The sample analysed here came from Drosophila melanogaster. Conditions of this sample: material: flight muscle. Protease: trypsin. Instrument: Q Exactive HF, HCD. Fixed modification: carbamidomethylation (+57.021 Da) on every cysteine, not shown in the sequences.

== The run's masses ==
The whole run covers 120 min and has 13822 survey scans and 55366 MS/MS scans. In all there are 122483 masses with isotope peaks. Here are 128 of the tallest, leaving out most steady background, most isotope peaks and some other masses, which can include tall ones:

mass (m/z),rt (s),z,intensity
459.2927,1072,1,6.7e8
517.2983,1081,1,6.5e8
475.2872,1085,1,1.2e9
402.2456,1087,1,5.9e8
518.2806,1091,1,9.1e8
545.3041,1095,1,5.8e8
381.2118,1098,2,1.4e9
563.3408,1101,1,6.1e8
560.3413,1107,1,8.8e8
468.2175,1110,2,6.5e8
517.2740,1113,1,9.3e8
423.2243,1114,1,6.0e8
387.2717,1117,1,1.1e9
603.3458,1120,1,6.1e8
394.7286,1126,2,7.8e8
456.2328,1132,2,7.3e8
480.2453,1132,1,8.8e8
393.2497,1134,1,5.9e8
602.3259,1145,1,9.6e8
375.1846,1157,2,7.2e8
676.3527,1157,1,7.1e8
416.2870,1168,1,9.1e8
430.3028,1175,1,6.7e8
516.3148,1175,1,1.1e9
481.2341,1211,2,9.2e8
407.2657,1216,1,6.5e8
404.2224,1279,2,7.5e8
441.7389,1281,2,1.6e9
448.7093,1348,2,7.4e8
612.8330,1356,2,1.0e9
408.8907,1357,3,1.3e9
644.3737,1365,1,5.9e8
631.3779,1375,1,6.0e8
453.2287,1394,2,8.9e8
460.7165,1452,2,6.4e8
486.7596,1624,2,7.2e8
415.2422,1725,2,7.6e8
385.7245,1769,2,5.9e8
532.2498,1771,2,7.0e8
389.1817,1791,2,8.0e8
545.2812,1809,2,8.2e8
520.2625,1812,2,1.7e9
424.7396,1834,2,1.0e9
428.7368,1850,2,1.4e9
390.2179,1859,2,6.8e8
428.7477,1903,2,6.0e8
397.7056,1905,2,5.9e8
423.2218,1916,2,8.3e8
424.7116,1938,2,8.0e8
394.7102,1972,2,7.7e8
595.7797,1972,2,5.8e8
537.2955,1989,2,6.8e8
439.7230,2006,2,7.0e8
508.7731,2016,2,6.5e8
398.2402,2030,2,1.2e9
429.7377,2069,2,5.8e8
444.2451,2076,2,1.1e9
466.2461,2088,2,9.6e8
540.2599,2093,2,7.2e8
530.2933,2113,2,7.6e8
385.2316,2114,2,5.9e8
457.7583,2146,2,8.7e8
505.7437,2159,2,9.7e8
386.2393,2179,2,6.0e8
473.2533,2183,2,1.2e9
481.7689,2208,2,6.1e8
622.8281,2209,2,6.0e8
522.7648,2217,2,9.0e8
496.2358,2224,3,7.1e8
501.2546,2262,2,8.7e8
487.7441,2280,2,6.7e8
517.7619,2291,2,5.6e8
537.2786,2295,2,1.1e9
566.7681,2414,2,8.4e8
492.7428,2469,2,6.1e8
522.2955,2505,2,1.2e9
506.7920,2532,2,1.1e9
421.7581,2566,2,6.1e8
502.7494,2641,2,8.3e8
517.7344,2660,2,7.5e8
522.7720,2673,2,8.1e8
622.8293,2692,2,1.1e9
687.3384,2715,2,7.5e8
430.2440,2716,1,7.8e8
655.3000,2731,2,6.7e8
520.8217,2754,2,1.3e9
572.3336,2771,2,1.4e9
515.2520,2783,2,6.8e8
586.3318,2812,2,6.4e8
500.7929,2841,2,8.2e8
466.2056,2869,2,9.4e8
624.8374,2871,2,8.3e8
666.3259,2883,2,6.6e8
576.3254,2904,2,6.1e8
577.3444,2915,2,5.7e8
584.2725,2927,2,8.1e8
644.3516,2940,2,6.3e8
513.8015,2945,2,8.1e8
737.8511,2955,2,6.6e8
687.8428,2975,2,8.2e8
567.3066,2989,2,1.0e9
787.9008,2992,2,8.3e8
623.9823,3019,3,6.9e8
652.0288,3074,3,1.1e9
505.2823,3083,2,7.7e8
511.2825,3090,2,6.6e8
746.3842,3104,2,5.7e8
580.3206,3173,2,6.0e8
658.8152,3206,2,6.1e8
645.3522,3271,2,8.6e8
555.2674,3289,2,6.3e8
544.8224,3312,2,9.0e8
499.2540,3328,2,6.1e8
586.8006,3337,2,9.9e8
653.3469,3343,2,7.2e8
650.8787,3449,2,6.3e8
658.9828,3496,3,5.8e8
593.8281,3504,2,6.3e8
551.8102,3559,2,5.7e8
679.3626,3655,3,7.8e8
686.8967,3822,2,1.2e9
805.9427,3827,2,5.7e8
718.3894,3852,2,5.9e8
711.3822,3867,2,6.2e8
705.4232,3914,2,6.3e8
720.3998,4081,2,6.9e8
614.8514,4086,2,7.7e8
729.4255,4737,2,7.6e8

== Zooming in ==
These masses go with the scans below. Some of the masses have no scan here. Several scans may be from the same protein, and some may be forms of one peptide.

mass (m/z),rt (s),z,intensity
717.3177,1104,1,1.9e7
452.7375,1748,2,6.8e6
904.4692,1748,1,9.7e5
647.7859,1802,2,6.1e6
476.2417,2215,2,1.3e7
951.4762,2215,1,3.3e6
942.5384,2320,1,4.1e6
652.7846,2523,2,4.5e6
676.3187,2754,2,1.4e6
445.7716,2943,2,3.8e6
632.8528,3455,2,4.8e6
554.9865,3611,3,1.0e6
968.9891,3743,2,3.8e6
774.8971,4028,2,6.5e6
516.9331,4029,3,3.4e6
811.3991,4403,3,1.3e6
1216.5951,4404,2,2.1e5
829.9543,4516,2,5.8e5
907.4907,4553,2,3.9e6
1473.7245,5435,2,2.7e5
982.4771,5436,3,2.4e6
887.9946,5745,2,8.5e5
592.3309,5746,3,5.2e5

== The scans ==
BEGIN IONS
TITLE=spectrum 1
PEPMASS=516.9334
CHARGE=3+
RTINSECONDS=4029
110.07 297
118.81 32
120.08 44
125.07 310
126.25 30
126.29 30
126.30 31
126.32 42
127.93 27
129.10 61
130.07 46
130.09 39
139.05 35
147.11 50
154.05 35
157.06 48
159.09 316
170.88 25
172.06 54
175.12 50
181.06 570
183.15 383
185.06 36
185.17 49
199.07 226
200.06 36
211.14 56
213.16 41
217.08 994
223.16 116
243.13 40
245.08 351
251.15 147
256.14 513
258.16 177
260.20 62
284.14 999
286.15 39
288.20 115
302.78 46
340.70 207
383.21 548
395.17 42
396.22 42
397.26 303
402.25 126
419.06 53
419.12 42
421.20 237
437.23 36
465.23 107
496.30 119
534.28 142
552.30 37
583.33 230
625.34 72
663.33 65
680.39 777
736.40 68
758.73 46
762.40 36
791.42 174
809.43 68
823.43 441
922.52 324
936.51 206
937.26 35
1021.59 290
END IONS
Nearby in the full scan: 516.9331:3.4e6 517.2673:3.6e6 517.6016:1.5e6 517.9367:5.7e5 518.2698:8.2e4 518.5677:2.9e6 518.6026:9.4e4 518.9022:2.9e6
Proposed peptide: DEPWVLEPWHIK
Estimated confidence: 0.99
Source protein: Large ribosomal subunit protein bL9m (mRpL9, Q9VF89)
Explained peaks:
110.07	H immonium
129.10	y1-H2O
130.09	y1-NH3
147.11	y1
159.09	W immonium
217.08	a2
245.08	b2
260.20	y2
340.70	y5++
383.21	internal PWV
396.22	y6-H2O++
397.26	y3
421.20	internal PWH
437.23	internal WHI
496.30	internal PWVL
534.28	internal PWHI
583.33	y4
625.34	internal PWVLE
680.39	y5
791.42	y6-H2O
809.43	y6
922.52	y7
1021.59	y8

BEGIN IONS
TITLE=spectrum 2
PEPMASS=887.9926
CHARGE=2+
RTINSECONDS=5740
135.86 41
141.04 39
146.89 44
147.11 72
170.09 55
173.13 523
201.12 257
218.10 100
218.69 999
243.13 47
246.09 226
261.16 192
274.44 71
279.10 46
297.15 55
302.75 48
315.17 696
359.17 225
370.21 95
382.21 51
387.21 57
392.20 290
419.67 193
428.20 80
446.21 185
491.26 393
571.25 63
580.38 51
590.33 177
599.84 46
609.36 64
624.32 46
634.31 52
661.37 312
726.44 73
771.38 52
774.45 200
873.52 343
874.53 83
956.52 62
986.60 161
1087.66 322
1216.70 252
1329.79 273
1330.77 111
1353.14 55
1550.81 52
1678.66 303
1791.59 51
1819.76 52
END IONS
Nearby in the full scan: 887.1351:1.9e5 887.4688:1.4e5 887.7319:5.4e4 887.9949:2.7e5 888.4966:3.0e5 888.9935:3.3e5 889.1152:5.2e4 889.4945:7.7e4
Proposed peptide: TVNMLETIVLAVVMNK
Estimated confidence: 0.99
Source protein: Large ribosomal subunit protein bL9m (mRpL9, Q9VF89)
Explained peaks:
147.11	y1
173.13	a2
201.12	b2
218.10	internal NM-CO
243.13	internal LE
246.09	internal NM
261.16	y2
297.15	b3-H2O
315.17	b3
359.17	internal NML
392.20	y3
428.20	b4-H2O
446.21	b4
491.26	y4
590.33	y5
661.37	y6
771.38	b7-H2O
774.45	y7
873.52	y8
986.60	y9
1087.66	y10
1216.70	y11
1329.79	y12

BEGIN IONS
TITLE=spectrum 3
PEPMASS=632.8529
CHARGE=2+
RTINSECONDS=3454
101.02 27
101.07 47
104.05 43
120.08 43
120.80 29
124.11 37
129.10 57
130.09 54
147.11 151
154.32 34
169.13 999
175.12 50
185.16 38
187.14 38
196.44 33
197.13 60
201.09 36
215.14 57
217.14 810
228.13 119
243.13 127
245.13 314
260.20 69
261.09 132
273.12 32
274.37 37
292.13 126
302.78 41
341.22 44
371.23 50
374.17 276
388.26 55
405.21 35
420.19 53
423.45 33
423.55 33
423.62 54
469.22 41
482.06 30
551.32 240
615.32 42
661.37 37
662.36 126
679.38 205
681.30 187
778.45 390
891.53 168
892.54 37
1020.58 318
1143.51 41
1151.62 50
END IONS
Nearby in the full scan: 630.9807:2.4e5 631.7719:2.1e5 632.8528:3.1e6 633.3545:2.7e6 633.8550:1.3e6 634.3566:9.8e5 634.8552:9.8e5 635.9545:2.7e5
Proposed peptide: LMELVQYQLK
Estimated confidence: 0.99
Source protein: Glutamate decarboxylase (Gad1, P20228)
Explained peaks:
101.07	Q immonium
104.05	M immonium
129.10	y1-H2O
130.09	y1-NH3
147.11	y1
215.14	internal EL-CO
217.14	a2
228.13	internal VQ
243.13	internal EL
245.13	b2
260.20	y2
261.09	internal ME
292.13	internal QY
341.22	internal LVQ
371.23	y3-NH3
374.17	b3
388.26	y3
405.21	internal YQL
420.19	internal QYQ
551.32	y4
662.36	y5-NH3
679.38	y5
778.45	y6
891.53	y7
1020.58	y8
1151.62	y9

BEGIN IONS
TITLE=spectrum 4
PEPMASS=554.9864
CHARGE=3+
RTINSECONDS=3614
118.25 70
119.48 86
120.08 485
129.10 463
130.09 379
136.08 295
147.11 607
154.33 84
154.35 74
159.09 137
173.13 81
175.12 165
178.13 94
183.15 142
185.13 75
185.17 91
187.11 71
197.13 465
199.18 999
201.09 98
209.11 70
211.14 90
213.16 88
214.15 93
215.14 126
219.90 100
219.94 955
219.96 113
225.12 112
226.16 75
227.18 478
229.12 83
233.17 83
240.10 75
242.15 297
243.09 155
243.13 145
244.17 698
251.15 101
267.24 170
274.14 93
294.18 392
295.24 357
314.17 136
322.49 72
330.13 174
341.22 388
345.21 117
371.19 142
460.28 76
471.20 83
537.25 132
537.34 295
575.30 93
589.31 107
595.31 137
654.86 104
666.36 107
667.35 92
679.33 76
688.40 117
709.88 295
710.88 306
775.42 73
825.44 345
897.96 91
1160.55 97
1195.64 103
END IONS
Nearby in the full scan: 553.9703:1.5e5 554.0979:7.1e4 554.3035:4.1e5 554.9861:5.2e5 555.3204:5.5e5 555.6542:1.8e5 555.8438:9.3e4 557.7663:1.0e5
Proposed peptide: ILQLEQIHIDEAIK
Estimated confidence: 0.99
Source protein: RE18748p (Mterf4, Q8SXK0)
Explained peaks:
129.10	y1-H2O
130.09	y1-NH3
147.11	y1
199.18	a2
227.18	b2
314.17	internal EAI
371.19	internal QLE
460.28	y4
575.30	y5
589.31	y10-H2O++
654.86	y11++
688.40	y6
709.88	y12-H2O++
775.42	y13++
825.44	y7
1195.64	y10

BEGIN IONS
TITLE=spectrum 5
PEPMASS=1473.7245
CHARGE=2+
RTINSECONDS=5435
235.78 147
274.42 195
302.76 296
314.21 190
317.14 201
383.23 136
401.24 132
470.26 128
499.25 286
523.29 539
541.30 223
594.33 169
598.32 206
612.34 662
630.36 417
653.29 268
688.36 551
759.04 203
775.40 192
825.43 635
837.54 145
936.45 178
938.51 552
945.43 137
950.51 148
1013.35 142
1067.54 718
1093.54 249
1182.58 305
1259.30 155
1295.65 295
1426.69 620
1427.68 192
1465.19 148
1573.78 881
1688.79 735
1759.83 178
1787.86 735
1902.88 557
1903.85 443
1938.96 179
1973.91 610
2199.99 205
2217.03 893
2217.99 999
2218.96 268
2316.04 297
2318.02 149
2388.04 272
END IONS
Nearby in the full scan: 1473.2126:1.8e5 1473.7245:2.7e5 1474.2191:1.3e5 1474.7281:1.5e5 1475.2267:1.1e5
Proposed peptide: SIISSAAVNEADVDFMLDEIHRLGDDL isolated at M+1
Estimated confidence: 0.95
Source protein: Glutamate decarboxylase (Gad1, P20228)
Explained peaks:
314.21	b3
317.14	internal SSAA
383.23	b4-H2O
401.24	b4
470.26	b5-H2O
541.30	b6-H2O
612.34	b7-H2O
630.36	b7
688.36	y6
825.43	y7
938.51	y8
1067.54	y9
1182.58	y10
1295.65	y11
1426.69	y12
1573.78	y13
1688.79	y14
1787.86	y15
1902.88	y16
1973.91	y17
2199.99	y19-NH3
2217.03	y19
2316.04	y20

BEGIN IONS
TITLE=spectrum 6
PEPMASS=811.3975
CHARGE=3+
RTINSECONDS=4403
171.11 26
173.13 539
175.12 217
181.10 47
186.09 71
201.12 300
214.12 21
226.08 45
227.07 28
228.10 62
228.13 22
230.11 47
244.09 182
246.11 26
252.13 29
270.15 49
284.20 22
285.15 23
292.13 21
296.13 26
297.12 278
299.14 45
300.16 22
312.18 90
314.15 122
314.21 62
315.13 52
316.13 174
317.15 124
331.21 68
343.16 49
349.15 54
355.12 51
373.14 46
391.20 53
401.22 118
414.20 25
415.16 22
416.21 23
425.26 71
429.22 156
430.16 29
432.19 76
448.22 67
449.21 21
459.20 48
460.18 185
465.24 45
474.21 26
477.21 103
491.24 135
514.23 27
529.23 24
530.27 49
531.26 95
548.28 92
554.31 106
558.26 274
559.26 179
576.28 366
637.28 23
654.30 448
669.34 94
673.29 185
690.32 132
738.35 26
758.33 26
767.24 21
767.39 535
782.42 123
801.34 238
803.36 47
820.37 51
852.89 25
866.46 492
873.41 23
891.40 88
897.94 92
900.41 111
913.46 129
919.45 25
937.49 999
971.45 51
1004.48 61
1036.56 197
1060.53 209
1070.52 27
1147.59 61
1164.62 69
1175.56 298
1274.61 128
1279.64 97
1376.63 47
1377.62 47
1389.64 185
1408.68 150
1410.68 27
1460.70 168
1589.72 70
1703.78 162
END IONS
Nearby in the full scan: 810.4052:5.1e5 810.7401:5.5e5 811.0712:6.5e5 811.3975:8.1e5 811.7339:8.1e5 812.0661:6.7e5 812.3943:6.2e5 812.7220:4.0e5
Proposed peptide: SIISSAAVNEADVDFMLDEIHR
Estimated confidence: 0.99
Source protein: Glutamate decarboxylase (Gad1, P20228)
Explained peaks:
173.13	a2
175.12	y1
201.12	b2
228.10	internal SSA-H2O
230.11	internal SAA
246.11	internal SSA
297.12	internal NEA-H2O
312.18	y2
314.21	b3
315.13	internal NEA
317.15	internal SSAA
343.16	internal VNE
414.20	internal AVNE
425.26	y3
448.22	y7-H2O++
554.31	y4
669.34	y5
782.42	y6
913.46	y7
1060.53	y8
1175.56	y9
1274.61	y10
1389.64	y11
1460.70	y12
1589.72	y13
1703.78	y14

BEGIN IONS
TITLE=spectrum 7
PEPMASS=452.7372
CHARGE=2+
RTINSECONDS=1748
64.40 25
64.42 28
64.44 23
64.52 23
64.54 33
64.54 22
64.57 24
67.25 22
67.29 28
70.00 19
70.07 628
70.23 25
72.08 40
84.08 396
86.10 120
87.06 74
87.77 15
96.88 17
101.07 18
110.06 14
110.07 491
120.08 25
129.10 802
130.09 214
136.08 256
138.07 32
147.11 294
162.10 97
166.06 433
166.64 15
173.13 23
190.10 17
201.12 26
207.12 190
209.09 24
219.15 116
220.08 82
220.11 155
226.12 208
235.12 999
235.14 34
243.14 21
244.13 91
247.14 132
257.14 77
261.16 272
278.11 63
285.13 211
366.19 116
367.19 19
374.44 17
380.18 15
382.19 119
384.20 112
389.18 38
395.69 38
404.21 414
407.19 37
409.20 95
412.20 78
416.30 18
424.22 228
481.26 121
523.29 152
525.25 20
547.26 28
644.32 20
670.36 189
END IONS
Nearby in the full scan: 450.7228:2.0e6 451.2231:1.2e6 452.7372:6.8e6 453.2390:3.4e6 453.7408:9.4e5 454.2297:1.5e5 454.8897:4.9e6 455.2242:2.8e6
Proposed peptide: PHFVYNK
Estimated confidence: 0.99
Source protein: Large ribosomal subunit protein bL9m (mRpL9, Q9VF89)
Explained peaks:
70.07	P immonium
72.08	V immonium
84.08	K-NH3 immonium
87.06	N immonium
110.07	H immonium
120.08	F immonium
129.10	y1-H2O
130.09	y1-NH3
136.08	Y immonium
147.11	y1
207.12	a2
219.15	internal FV-CO
235.12	b2
243.14	y2-H2O
244.13	y2-NH3
247.14	internal FV
257.14	internal HF-CO
261.16	y2
278.11	internal YN
285.13	internal HF
382.19	b3
384.20	internal HFV
395.69	y6-NH3++
404.21	y6++
407.19	y3-NH3
424.22	y3
481.26	b4
523.29	y4
644.32	b5
670.36	y5

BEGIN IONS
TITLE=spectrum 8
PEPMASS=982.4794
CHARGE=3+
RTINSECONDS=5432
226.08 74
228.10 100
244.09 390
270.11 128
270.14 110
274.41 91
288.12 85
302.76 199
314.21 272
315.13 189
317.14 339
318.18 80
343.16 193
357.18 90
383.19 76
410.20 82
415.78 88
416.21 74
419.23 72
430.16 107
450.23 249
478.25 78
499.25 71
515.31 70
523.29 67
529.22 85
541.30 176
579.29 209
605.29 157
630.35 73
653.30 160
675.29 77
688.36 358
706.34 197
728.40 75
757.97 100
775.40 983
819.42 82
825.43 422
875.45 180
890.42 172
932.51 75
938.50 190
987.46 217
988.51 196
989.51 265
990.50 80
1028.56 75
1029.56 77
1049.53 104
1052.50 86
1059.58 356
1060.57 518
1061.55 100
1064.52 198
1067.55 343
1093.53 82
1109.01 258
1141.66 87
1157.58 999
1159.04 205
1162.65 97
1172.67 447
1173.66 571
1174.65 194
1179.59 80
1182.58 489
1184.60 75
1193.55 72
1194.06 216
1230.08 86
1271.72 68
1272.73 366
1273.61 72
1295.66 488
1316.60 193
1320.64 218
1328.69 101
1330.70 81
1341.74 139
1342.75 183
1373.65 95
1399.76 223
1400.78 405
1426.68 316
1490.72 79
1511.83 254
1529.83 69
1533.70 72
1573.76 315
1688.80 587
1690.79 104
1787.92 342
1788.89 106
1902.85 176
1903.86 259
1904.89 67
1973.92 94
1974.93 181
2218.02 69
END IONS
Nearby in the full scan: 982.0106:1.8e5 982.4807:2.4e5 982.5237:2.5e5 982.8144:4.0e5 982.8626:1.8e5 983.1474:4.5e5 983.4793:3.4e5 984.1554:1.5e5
Relative to scan 6, this peptide measures about 513.25 Da heavier. The peaks in common include scan 6's b3. Shifted by that mass: scan 6's y1 to 688.36 (y6 here), y2 to 825.43 (y7 here), y3 to 938.50 (y8 here), y4 to 1067.55 (y9 here), y5 to 1182.58 (y10 here).
Proposed peptide: SIISSAAVNEADVDFMLDEIHRLGDDL
Estimated confidence: 0.99
Source protein: Glutamate decarboxylase (Gad1, P20228)
Explained peaks:
314.21	b3
315.13	internal NEA
317.14	internal SSAA
343.16	internal VNE
430.16	internal NEAD
541.30	b6-H2O
630.35	b7
688.36	y6
825.43	y7
938.50	y8
987.46	y17++
1049.53	y9-H2O
1067.55	y9
1109.01	y19++
1182.58	y10
1194.06	y21++
1295.66	y11
1316.60	y24++
1426.68	y12
1573.76	y13
1688.80	y14
1902.85	y16
1903.86	y16 M+1
1973.92	y17
1974.93	y17 M+1

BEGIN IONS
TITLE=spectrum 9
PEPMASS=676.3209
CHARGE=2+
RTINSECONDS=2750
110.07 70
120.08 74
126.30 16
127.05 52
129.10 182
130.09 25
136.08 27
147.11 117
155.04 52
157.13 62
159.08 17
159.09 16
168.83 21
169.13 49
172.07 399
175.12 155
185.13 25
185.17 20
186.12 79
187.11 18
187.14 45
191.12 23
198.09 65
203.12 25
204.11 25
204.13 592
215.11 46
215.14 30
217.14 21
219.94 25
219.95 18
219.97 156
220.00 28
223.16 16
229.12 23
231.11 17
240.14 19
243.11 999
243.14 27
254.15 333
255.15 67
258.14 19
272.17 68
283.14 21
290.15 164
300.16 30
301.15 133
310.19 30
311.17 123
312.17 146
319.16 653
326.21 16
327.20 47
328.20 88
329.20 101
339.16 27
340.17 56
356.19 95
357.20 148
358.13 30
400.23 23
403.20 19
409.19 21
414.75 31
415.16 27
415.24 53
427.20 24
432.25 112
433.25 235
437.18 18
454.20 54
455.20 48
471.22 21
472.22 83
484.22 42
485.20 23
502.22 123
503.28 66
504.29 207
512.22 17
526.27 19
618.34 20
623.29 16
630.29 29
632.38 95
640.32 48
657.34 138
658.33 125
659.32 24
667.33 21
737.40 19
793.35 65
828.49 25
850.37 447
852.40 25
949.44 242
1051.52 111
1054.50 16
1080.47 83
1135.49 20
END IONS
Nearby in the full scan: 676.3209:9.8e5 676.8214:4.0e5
Proposed peptide: GTLMVGYQPDDR
Estimated confidence: 0.99
Source protein: Glutamate decarboxylase (Gad1, P20228)
Explained peaks:
136.08	Y immonium
159.08	b2
175.12	y1
254.15	b3-H2O
290.15	y2
403.20	b4
484.22	y4-H2O
485.20	y4-NH3
502.22	y4
630.29	y5
793.35	y6
850.37	y7
949.44	y8
1080.47	y9

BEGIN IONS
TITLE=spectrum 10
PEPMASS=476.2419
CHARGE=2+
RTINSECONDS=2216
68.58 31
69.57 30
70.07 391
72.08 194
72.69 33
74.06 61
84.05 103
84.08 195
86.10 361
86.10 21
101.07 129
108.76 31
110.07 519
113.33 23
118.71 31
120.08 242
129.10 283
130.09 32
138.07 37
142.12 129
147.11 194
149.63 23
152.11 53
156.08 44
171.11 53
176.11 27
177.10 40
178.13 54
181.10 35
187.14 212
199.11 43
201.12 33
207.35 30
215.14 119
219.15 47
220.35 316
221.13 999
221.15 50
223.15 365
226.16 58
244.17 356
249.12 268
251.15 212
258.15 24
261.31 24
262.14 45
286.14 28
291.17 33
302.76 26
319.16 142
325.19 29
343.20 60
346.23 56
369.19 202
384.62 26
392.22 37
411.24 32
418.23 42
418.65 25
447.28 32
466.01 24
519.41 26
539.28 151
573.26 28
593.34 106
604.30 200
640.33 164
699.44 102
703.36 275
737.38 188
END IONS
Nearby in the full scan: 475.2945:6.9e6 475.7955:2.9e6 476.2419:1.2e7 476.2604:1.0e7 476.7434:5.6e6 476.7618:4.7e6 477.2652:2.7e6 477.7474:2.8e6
Proposed peptide: TFVEGVGDK
Estimated confidence: 0.99
Source protein: Large ribosomal subunit protein bL9m (mRpL9, Q9VF89)
Explained peaks:
72.08	V immonium
74.06	a1
84.05	E-H2O immonium
84.08	K-NH3 immonium
120.08	F immonium
129.10	y1-H2O
130.09	y1-NH3
147.11	y1
221.13	a2
249.12	b2
262.14	y2
286.14	internal VEG
319.16	y3
418.23	y4
604.30	y6
703.36	y7
Another precursor seems to contribute: LTPTFTSGK (2+, m/z 476.26): b2 215.14, y3 291.17, y4 392.22, y5 539.28, y6 640.33

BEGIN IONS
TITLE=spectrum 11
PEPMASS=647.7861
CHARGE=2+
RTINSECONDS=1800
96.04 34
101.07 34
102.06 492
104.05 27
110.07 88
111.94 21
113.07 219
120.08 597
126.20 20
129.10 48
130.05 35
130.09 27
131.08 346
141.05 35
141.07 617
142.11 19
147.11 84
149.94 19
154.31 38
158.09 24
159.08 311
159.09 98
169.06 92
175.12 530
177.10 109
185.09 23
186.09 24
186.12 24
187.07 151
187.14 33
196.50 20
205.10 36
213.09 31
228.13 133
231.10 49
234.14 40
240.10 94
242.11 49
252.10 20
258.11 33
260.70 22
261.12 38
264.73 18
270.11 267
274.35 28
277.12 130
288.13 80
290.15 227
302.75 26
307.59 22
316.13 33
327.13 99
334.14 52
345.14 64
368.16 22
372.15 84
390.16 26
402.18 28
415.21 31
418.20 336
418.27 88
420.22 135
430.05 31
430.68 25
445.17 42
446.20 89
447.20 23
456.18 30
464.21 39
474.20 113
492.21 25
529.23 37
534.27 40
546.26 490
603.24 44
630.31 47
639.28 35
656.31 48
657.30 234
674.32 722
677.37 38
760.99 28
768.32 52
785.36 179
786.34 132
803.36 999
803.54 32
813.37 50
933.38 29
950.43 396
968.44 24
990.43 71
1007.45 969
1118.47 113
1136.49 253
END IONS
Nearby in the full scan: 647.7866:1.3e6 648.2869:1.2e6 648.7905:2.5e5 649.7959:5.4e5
Proposed peptide: GTEGFEQQQDR
Estimated confidence: 0.99
Source protein: Glutamate decarboxylase (Gad1, P20228)
Explained peaks:
101.07	Q immonium
102.06	E immonium
120.08	F immonium
131.08	a2
141.07	b2-H2O
158.09	y1-NH3
159.08	b2
169.06	internal EG-H2O
175.12	y1
177.10	internal GF-CO
187.07	internal EG
205.10	internal GF
213.09	internal TE-H2O
231.10	internal TE
240.10	internal EQ-H2O
258.11	internal EQ
270.11	b3-H2O
277.12	internal FE
290.15	y2
316.13	internal EGF-H2O
327.13	b4-H2O
334.14	internal EGF
345.14	b4
372.15	internal QQD
402.18	y6++
418.20	y3
464.21	a5
474.20	b5-H2O
492.21	b5
546.26	y4
603.24	b6-H2O
656.31	y5-H2O
657.30	y5-NH3
674.32	y5
785.36	y6-H2O
786.34	y6-NH3
803.36	y6
950.43	y7
990.43	y8-NH3
1007.45	y8
1136.49	y9

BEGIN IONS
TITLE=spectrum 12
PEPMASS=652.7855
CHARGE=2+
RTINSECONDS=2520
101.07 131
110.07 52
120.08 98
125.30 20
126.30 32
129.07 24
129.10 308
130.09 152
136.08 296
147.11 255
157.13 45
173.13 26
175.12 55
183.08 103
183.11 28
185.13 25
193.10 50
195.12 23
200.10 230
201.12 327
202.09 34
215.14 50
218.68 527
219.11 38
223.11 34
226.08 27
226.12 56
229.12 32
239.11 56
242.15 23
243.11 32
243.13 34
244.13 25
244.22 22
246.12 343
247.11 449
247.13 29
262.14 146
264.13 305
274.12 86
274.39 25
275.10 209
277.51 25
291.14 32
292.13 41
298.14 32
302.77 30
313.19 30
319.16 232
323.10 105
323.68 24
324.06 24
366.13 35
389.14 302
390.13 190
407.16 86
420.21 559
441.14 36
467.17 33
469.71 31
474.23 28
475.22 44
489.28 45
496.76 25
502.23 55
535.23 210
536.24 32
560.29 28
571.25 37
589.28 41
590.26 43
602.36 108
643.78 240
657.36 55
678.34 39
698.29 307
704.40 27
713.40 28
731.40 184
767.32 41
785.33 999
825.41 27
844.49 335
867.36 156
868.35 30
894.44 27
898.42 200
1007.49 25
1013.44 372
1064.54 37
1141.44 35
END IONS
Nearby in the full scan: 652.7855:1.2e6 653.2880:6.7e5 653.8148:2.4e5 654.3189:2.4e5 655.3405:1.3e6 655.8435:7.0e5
Proposed peptide: QYDISYDTGDK
Estimated confidence: 0.99
Source protein: Glutamate decarboxylase (Gad1, P20228)
Explained peaks:
101.07	a1
129.10	y1-H2O
130.09	y1-NH3
136.08	Y immonium
147.11	y1
173.13	internal IS-CO
183.11	internal IS-H2O
201.12	internal IS
229.12	internal DI
244.13	y2-H2O
262.14	y2
264.13	a2
274.12	b2-H2O
275.10	b2-NH3
292.13	b2
319.16	y3
366.13	internal SYD
389.14	b3-H2O
390.13	b3-NH3
407.16	b3
420.21	y4
502.23	b4-H2O
535.23	y5
643.78	precursor-H2O++
698.29	y6
767.32	y7-H2O
785.33	y7
867.36	b7-H2O
898.42	y8
1013.44	y9
1141.44	b10-NH3

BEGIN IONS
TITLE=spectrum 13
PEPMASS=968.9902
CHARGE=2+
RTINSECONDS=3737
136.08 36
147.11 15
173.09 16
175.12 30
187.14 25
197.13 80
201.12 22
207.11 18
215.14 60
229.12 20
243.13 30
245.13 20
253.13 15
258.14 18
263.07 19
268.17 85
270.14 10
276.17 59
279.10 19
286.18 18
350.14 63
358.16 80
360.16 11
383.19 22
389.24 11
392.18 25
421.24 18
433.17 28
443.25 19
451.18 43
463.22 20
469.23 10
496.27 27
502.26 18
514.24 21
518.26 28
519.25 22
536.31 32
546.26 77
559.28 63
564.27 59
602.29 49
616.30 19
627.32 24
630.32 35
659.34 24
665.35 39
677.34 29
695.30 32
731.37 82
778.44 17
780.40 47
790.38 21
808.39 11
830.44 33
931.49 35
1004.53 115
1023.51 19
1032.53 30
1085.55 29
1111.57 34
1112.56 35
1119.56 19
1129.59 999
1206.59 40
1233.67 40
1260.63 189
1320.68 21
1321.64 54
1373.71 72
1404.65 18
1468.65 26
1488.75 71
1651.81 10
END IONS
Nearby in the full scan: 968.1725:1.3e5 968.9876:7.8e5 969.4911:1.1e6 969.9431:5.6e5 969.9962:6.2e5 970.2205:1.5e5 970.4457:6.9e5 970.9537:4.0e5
Proposed peptide: LTAYDLMPTTVTAGPETR
Estimated confidence: 0.99
Source protein: Glutamate decarboxylase (Gad1, P20228)
Explained peaks:
136.08	Y immonium
173.09	internal TA
175.12	y1
187.14	a2
197.13	b2-H2O
201.12	internal TV
215.14	b2
229.12	internal DL
245.13	internal LM
268.17	b3-H2O
276.17	y2
279.10	internal YD
286.18	b3
350.14	internal AYD
392.18	internal YDL
451.18	internal TAYD
463.22	internal AYDL
502.26	y4
546.26	b5-H2O
559.28	y5
564.27	b5
630.32	y6
659.34	b6-H2O
731.37	y7
780.40	a7
790.38	b7-H2O
808.39	b7
830.44	y8
931.49	y9
1032.53	y10
1111.57	y11-H2O
1112.56	y11-NH3
1129.59	y11
1260.63	y12
1373.71	y13
1488.75	y14
1651.81	y15

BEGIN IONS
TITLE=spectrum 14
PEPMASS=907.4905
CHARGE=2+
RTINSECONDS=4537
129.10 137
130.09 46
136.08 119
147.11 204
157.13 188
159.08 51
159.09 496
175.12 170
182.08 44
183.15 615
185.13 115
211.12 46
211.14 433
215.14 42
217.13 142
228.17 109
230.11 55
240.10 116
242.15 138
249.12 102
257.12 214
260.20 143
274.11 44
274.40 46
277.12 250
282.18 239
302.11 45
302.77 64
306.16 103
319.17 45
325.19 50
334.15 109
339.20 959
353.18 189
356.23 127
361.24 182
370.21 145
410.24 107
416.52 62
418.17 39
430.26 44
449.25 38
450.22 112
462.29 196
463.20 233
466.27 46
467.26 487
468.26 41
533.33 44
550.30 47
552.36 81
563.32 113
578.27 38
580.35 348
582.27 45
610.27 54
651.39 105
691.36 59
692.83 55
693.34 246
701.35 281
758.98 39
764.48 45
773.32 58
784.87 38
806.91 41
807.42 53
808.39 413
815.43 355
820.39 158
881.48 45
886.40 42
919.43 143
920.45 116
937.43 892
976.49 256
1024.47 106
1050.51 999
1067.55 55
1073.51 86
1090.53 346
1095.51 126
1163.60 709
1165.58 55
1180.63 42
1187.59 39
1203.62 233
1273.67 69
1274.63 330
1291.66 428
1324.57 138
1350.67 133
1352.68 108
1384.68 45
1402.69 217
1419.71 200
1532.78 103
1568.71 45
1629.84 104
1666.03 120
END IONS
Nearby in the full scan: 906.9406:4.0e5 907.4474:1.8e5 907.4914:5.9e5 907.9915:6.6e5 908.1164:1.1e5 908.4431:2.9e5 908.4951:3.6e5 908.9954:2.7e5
Proposed peptide: ALPLQQLIEDCATTLK
Estimated confidence: 0.99
Source protein: Glutamate decarboxylase (Gad1, P20228)
Explained peaks:
129.10	y1-H2O
130.09	y1-NH3
147.11	y1
157.13	a2
183.15	internal LP-CO
185.13	b2
211.14	internal LP
215.14	internal TL
242.15	internal LQ
257.12	internal QQ
260.20	y2
282.18	b3
339.20	internal PLQ
361.24	y3
370.21	internal LQQ
462.29	y4
467.26	internal PLQQ
533.33	y5
580.35	internal PLQQL
651.39	b6
701.35	y12-H2O++
764.48	b7
806.91	y14-NH3++
808.39	y7
815.43	y14++
919.43	y8-H2O
937.43	y8
1050.51	y9
1163.60	y10
1274.63	y11-NH3
1291.66	y11
1352.68	b12
1402.69	y12-NH3
1419.71	y12
1532.78	y13
1629.84	y14

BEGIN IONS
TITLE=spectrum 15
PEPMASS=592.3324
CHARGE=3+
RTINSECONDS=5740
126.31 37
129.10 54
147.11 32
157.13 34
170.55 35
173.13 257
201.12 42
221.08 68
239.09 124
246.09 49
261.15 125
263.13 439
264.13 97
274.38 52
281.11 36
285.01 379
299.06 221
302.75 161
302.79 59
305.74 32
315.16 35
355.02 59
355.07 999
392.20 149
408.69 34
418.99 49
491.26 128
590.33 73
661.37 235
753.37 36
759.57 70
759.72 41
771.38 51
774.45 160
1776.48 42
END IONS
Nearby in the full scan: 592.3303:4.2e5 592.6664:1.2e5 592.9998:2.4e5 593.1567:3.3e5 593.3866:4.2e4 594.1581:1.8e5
The same neutral mass as scan 2, in a different charge state and at about the same time. Shared peaks include that scan's b3, y1, y2, y3, y4, y5, y6 and y7.
Proposed peptide: TVNMLETIVLAVVMNK
Estimated confidence: 0.99
Source protein: Large ribosomal subunit protein bL9m (mRpL9, Q9VF89)
Explained peaks:
129.10	y1-H2O
147.11	y1
173.13	a2
201.12	b2
261.15	y2
315.16	b3
392.20	y3
491.26	y4
590.33	y5
661.37	y6
774.45	y7

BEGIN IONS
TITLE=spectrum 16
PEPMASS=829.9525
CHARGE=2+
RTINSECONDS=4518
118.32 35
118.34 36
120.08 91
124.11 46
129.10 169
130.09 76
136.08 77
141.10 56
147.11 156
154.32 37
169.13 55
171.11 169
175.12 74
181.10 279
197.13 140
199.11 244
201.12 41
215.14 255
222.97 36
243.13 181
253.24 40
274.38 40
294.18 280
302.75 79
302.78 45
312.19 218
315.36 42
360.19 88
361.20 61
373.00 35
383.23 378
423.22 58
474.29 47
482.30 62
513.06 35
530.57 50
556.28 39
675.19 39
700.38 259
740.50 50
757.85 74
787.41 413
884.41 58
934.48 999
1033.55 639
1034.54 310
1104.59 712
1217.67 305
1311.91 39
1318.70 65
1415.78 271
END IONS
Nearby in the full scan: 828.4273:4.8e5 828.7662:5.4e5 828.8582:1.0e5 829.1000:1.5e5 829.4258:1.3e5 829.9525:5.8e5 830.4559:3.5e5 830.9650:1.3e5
Proposed peptide: IEPTLAVFSPEIWR isolated at M+1
Estimated confidence: 0.99
Source protein: RE18748p (Mterf4, Q8SXK0)
Explained peaks:
120.08	F immonium
171.11	internal AV
175.12	y1
181.10	internal PT-H2O
199.11	internal PT
215.14	a2
243.13	b2
312.19	a3
361.20	y2
383.23	internal PTLA
423.22	b4-H2O
474.29	y3
482.30	internal PTLAV
700.38	y5
787.41	y6
934.48	y7
1033.55	y8
1104.59	y9
1217.67	y10
1318.70	y11
1415.78	y12

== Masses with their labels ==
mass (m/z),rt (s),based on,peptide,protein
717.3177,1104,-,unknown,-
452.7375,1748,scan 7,PHFVYNK,mRpL9
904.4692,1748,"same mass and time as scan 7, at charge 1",PHFVYNK,mRpL9
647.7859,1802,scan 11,GTEGFEQQQDR,Gad1
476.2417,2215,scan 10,TFVEGVGDK,mRpL9
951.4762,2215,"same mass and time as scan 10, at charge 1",TFVEGVGDK,mRpL9
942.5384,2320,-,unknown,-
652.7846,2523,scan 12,QYDISYDTGDK,Gad1
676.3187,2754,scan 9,GTLMVGYQPDDR,Gad1
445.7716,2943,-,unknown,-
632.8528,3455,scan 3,LMELVQYQLK,Gad1
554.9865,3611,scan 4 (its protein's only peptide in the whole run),ILQLEQIHIDEAIK,Mterf4 (rests on one peptide)
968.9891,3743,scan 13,LTAYDLMPTTVTAGPETR,Gad1
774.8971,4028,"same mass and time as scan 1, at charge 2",DEPWVLEPWHIK,mRpL9
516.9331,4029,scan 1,DEPWVLEPWHIK,mRpL9
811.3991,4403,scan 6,SIISSAAVNEADVDFMLDEIHR,Gad1
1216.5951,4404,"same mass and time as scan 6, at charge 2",SIISSAAVNEADVDFMLDEIHR,Gad1
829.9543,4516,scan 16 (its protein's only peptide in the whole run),IEPTLAVFSPEIWR isolated at M+1,Mterf4 (rests on one peptide)
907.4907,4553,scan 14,ALPLQQLIEDCATTLK,Gad1
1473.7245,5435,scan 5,SIISSAAVNEADVDFMLDEIHRLGDDL isolated at M+1,Gad1
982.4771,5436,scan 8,SIISSAAVNEADVDFMLDEIHRLGDDL,Gad1
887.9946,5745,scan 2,TVNMLETIVLAVVMNK,mRpL9
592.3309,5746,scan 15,TVNMLETIVLAVVMNK,mRpL9

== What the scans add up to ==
- Scans 1, 2, 7, 10 and 15: 4 peptides of Large ribosomal subunit protein bL9m (mRpL9, Q9VF89). These scans cover residues 74-82, 90-96 and 134-161 of its 248 residues.
- Scans 3, 5, 6, 8, 9, 11, 12, 13 and 14: 8 peptides of Glutamate decarboxylase (Gad1, P20228). These scans cover residues 17-34, 79-94, 358-368, 389-409, 466-477 and 484-510 of its 510 residues.
- Scans 4 and 16: 2 peptides of RE18748p (Mterf4, Q8SXK0). These scans cover residues 30-57 of its 275 residues.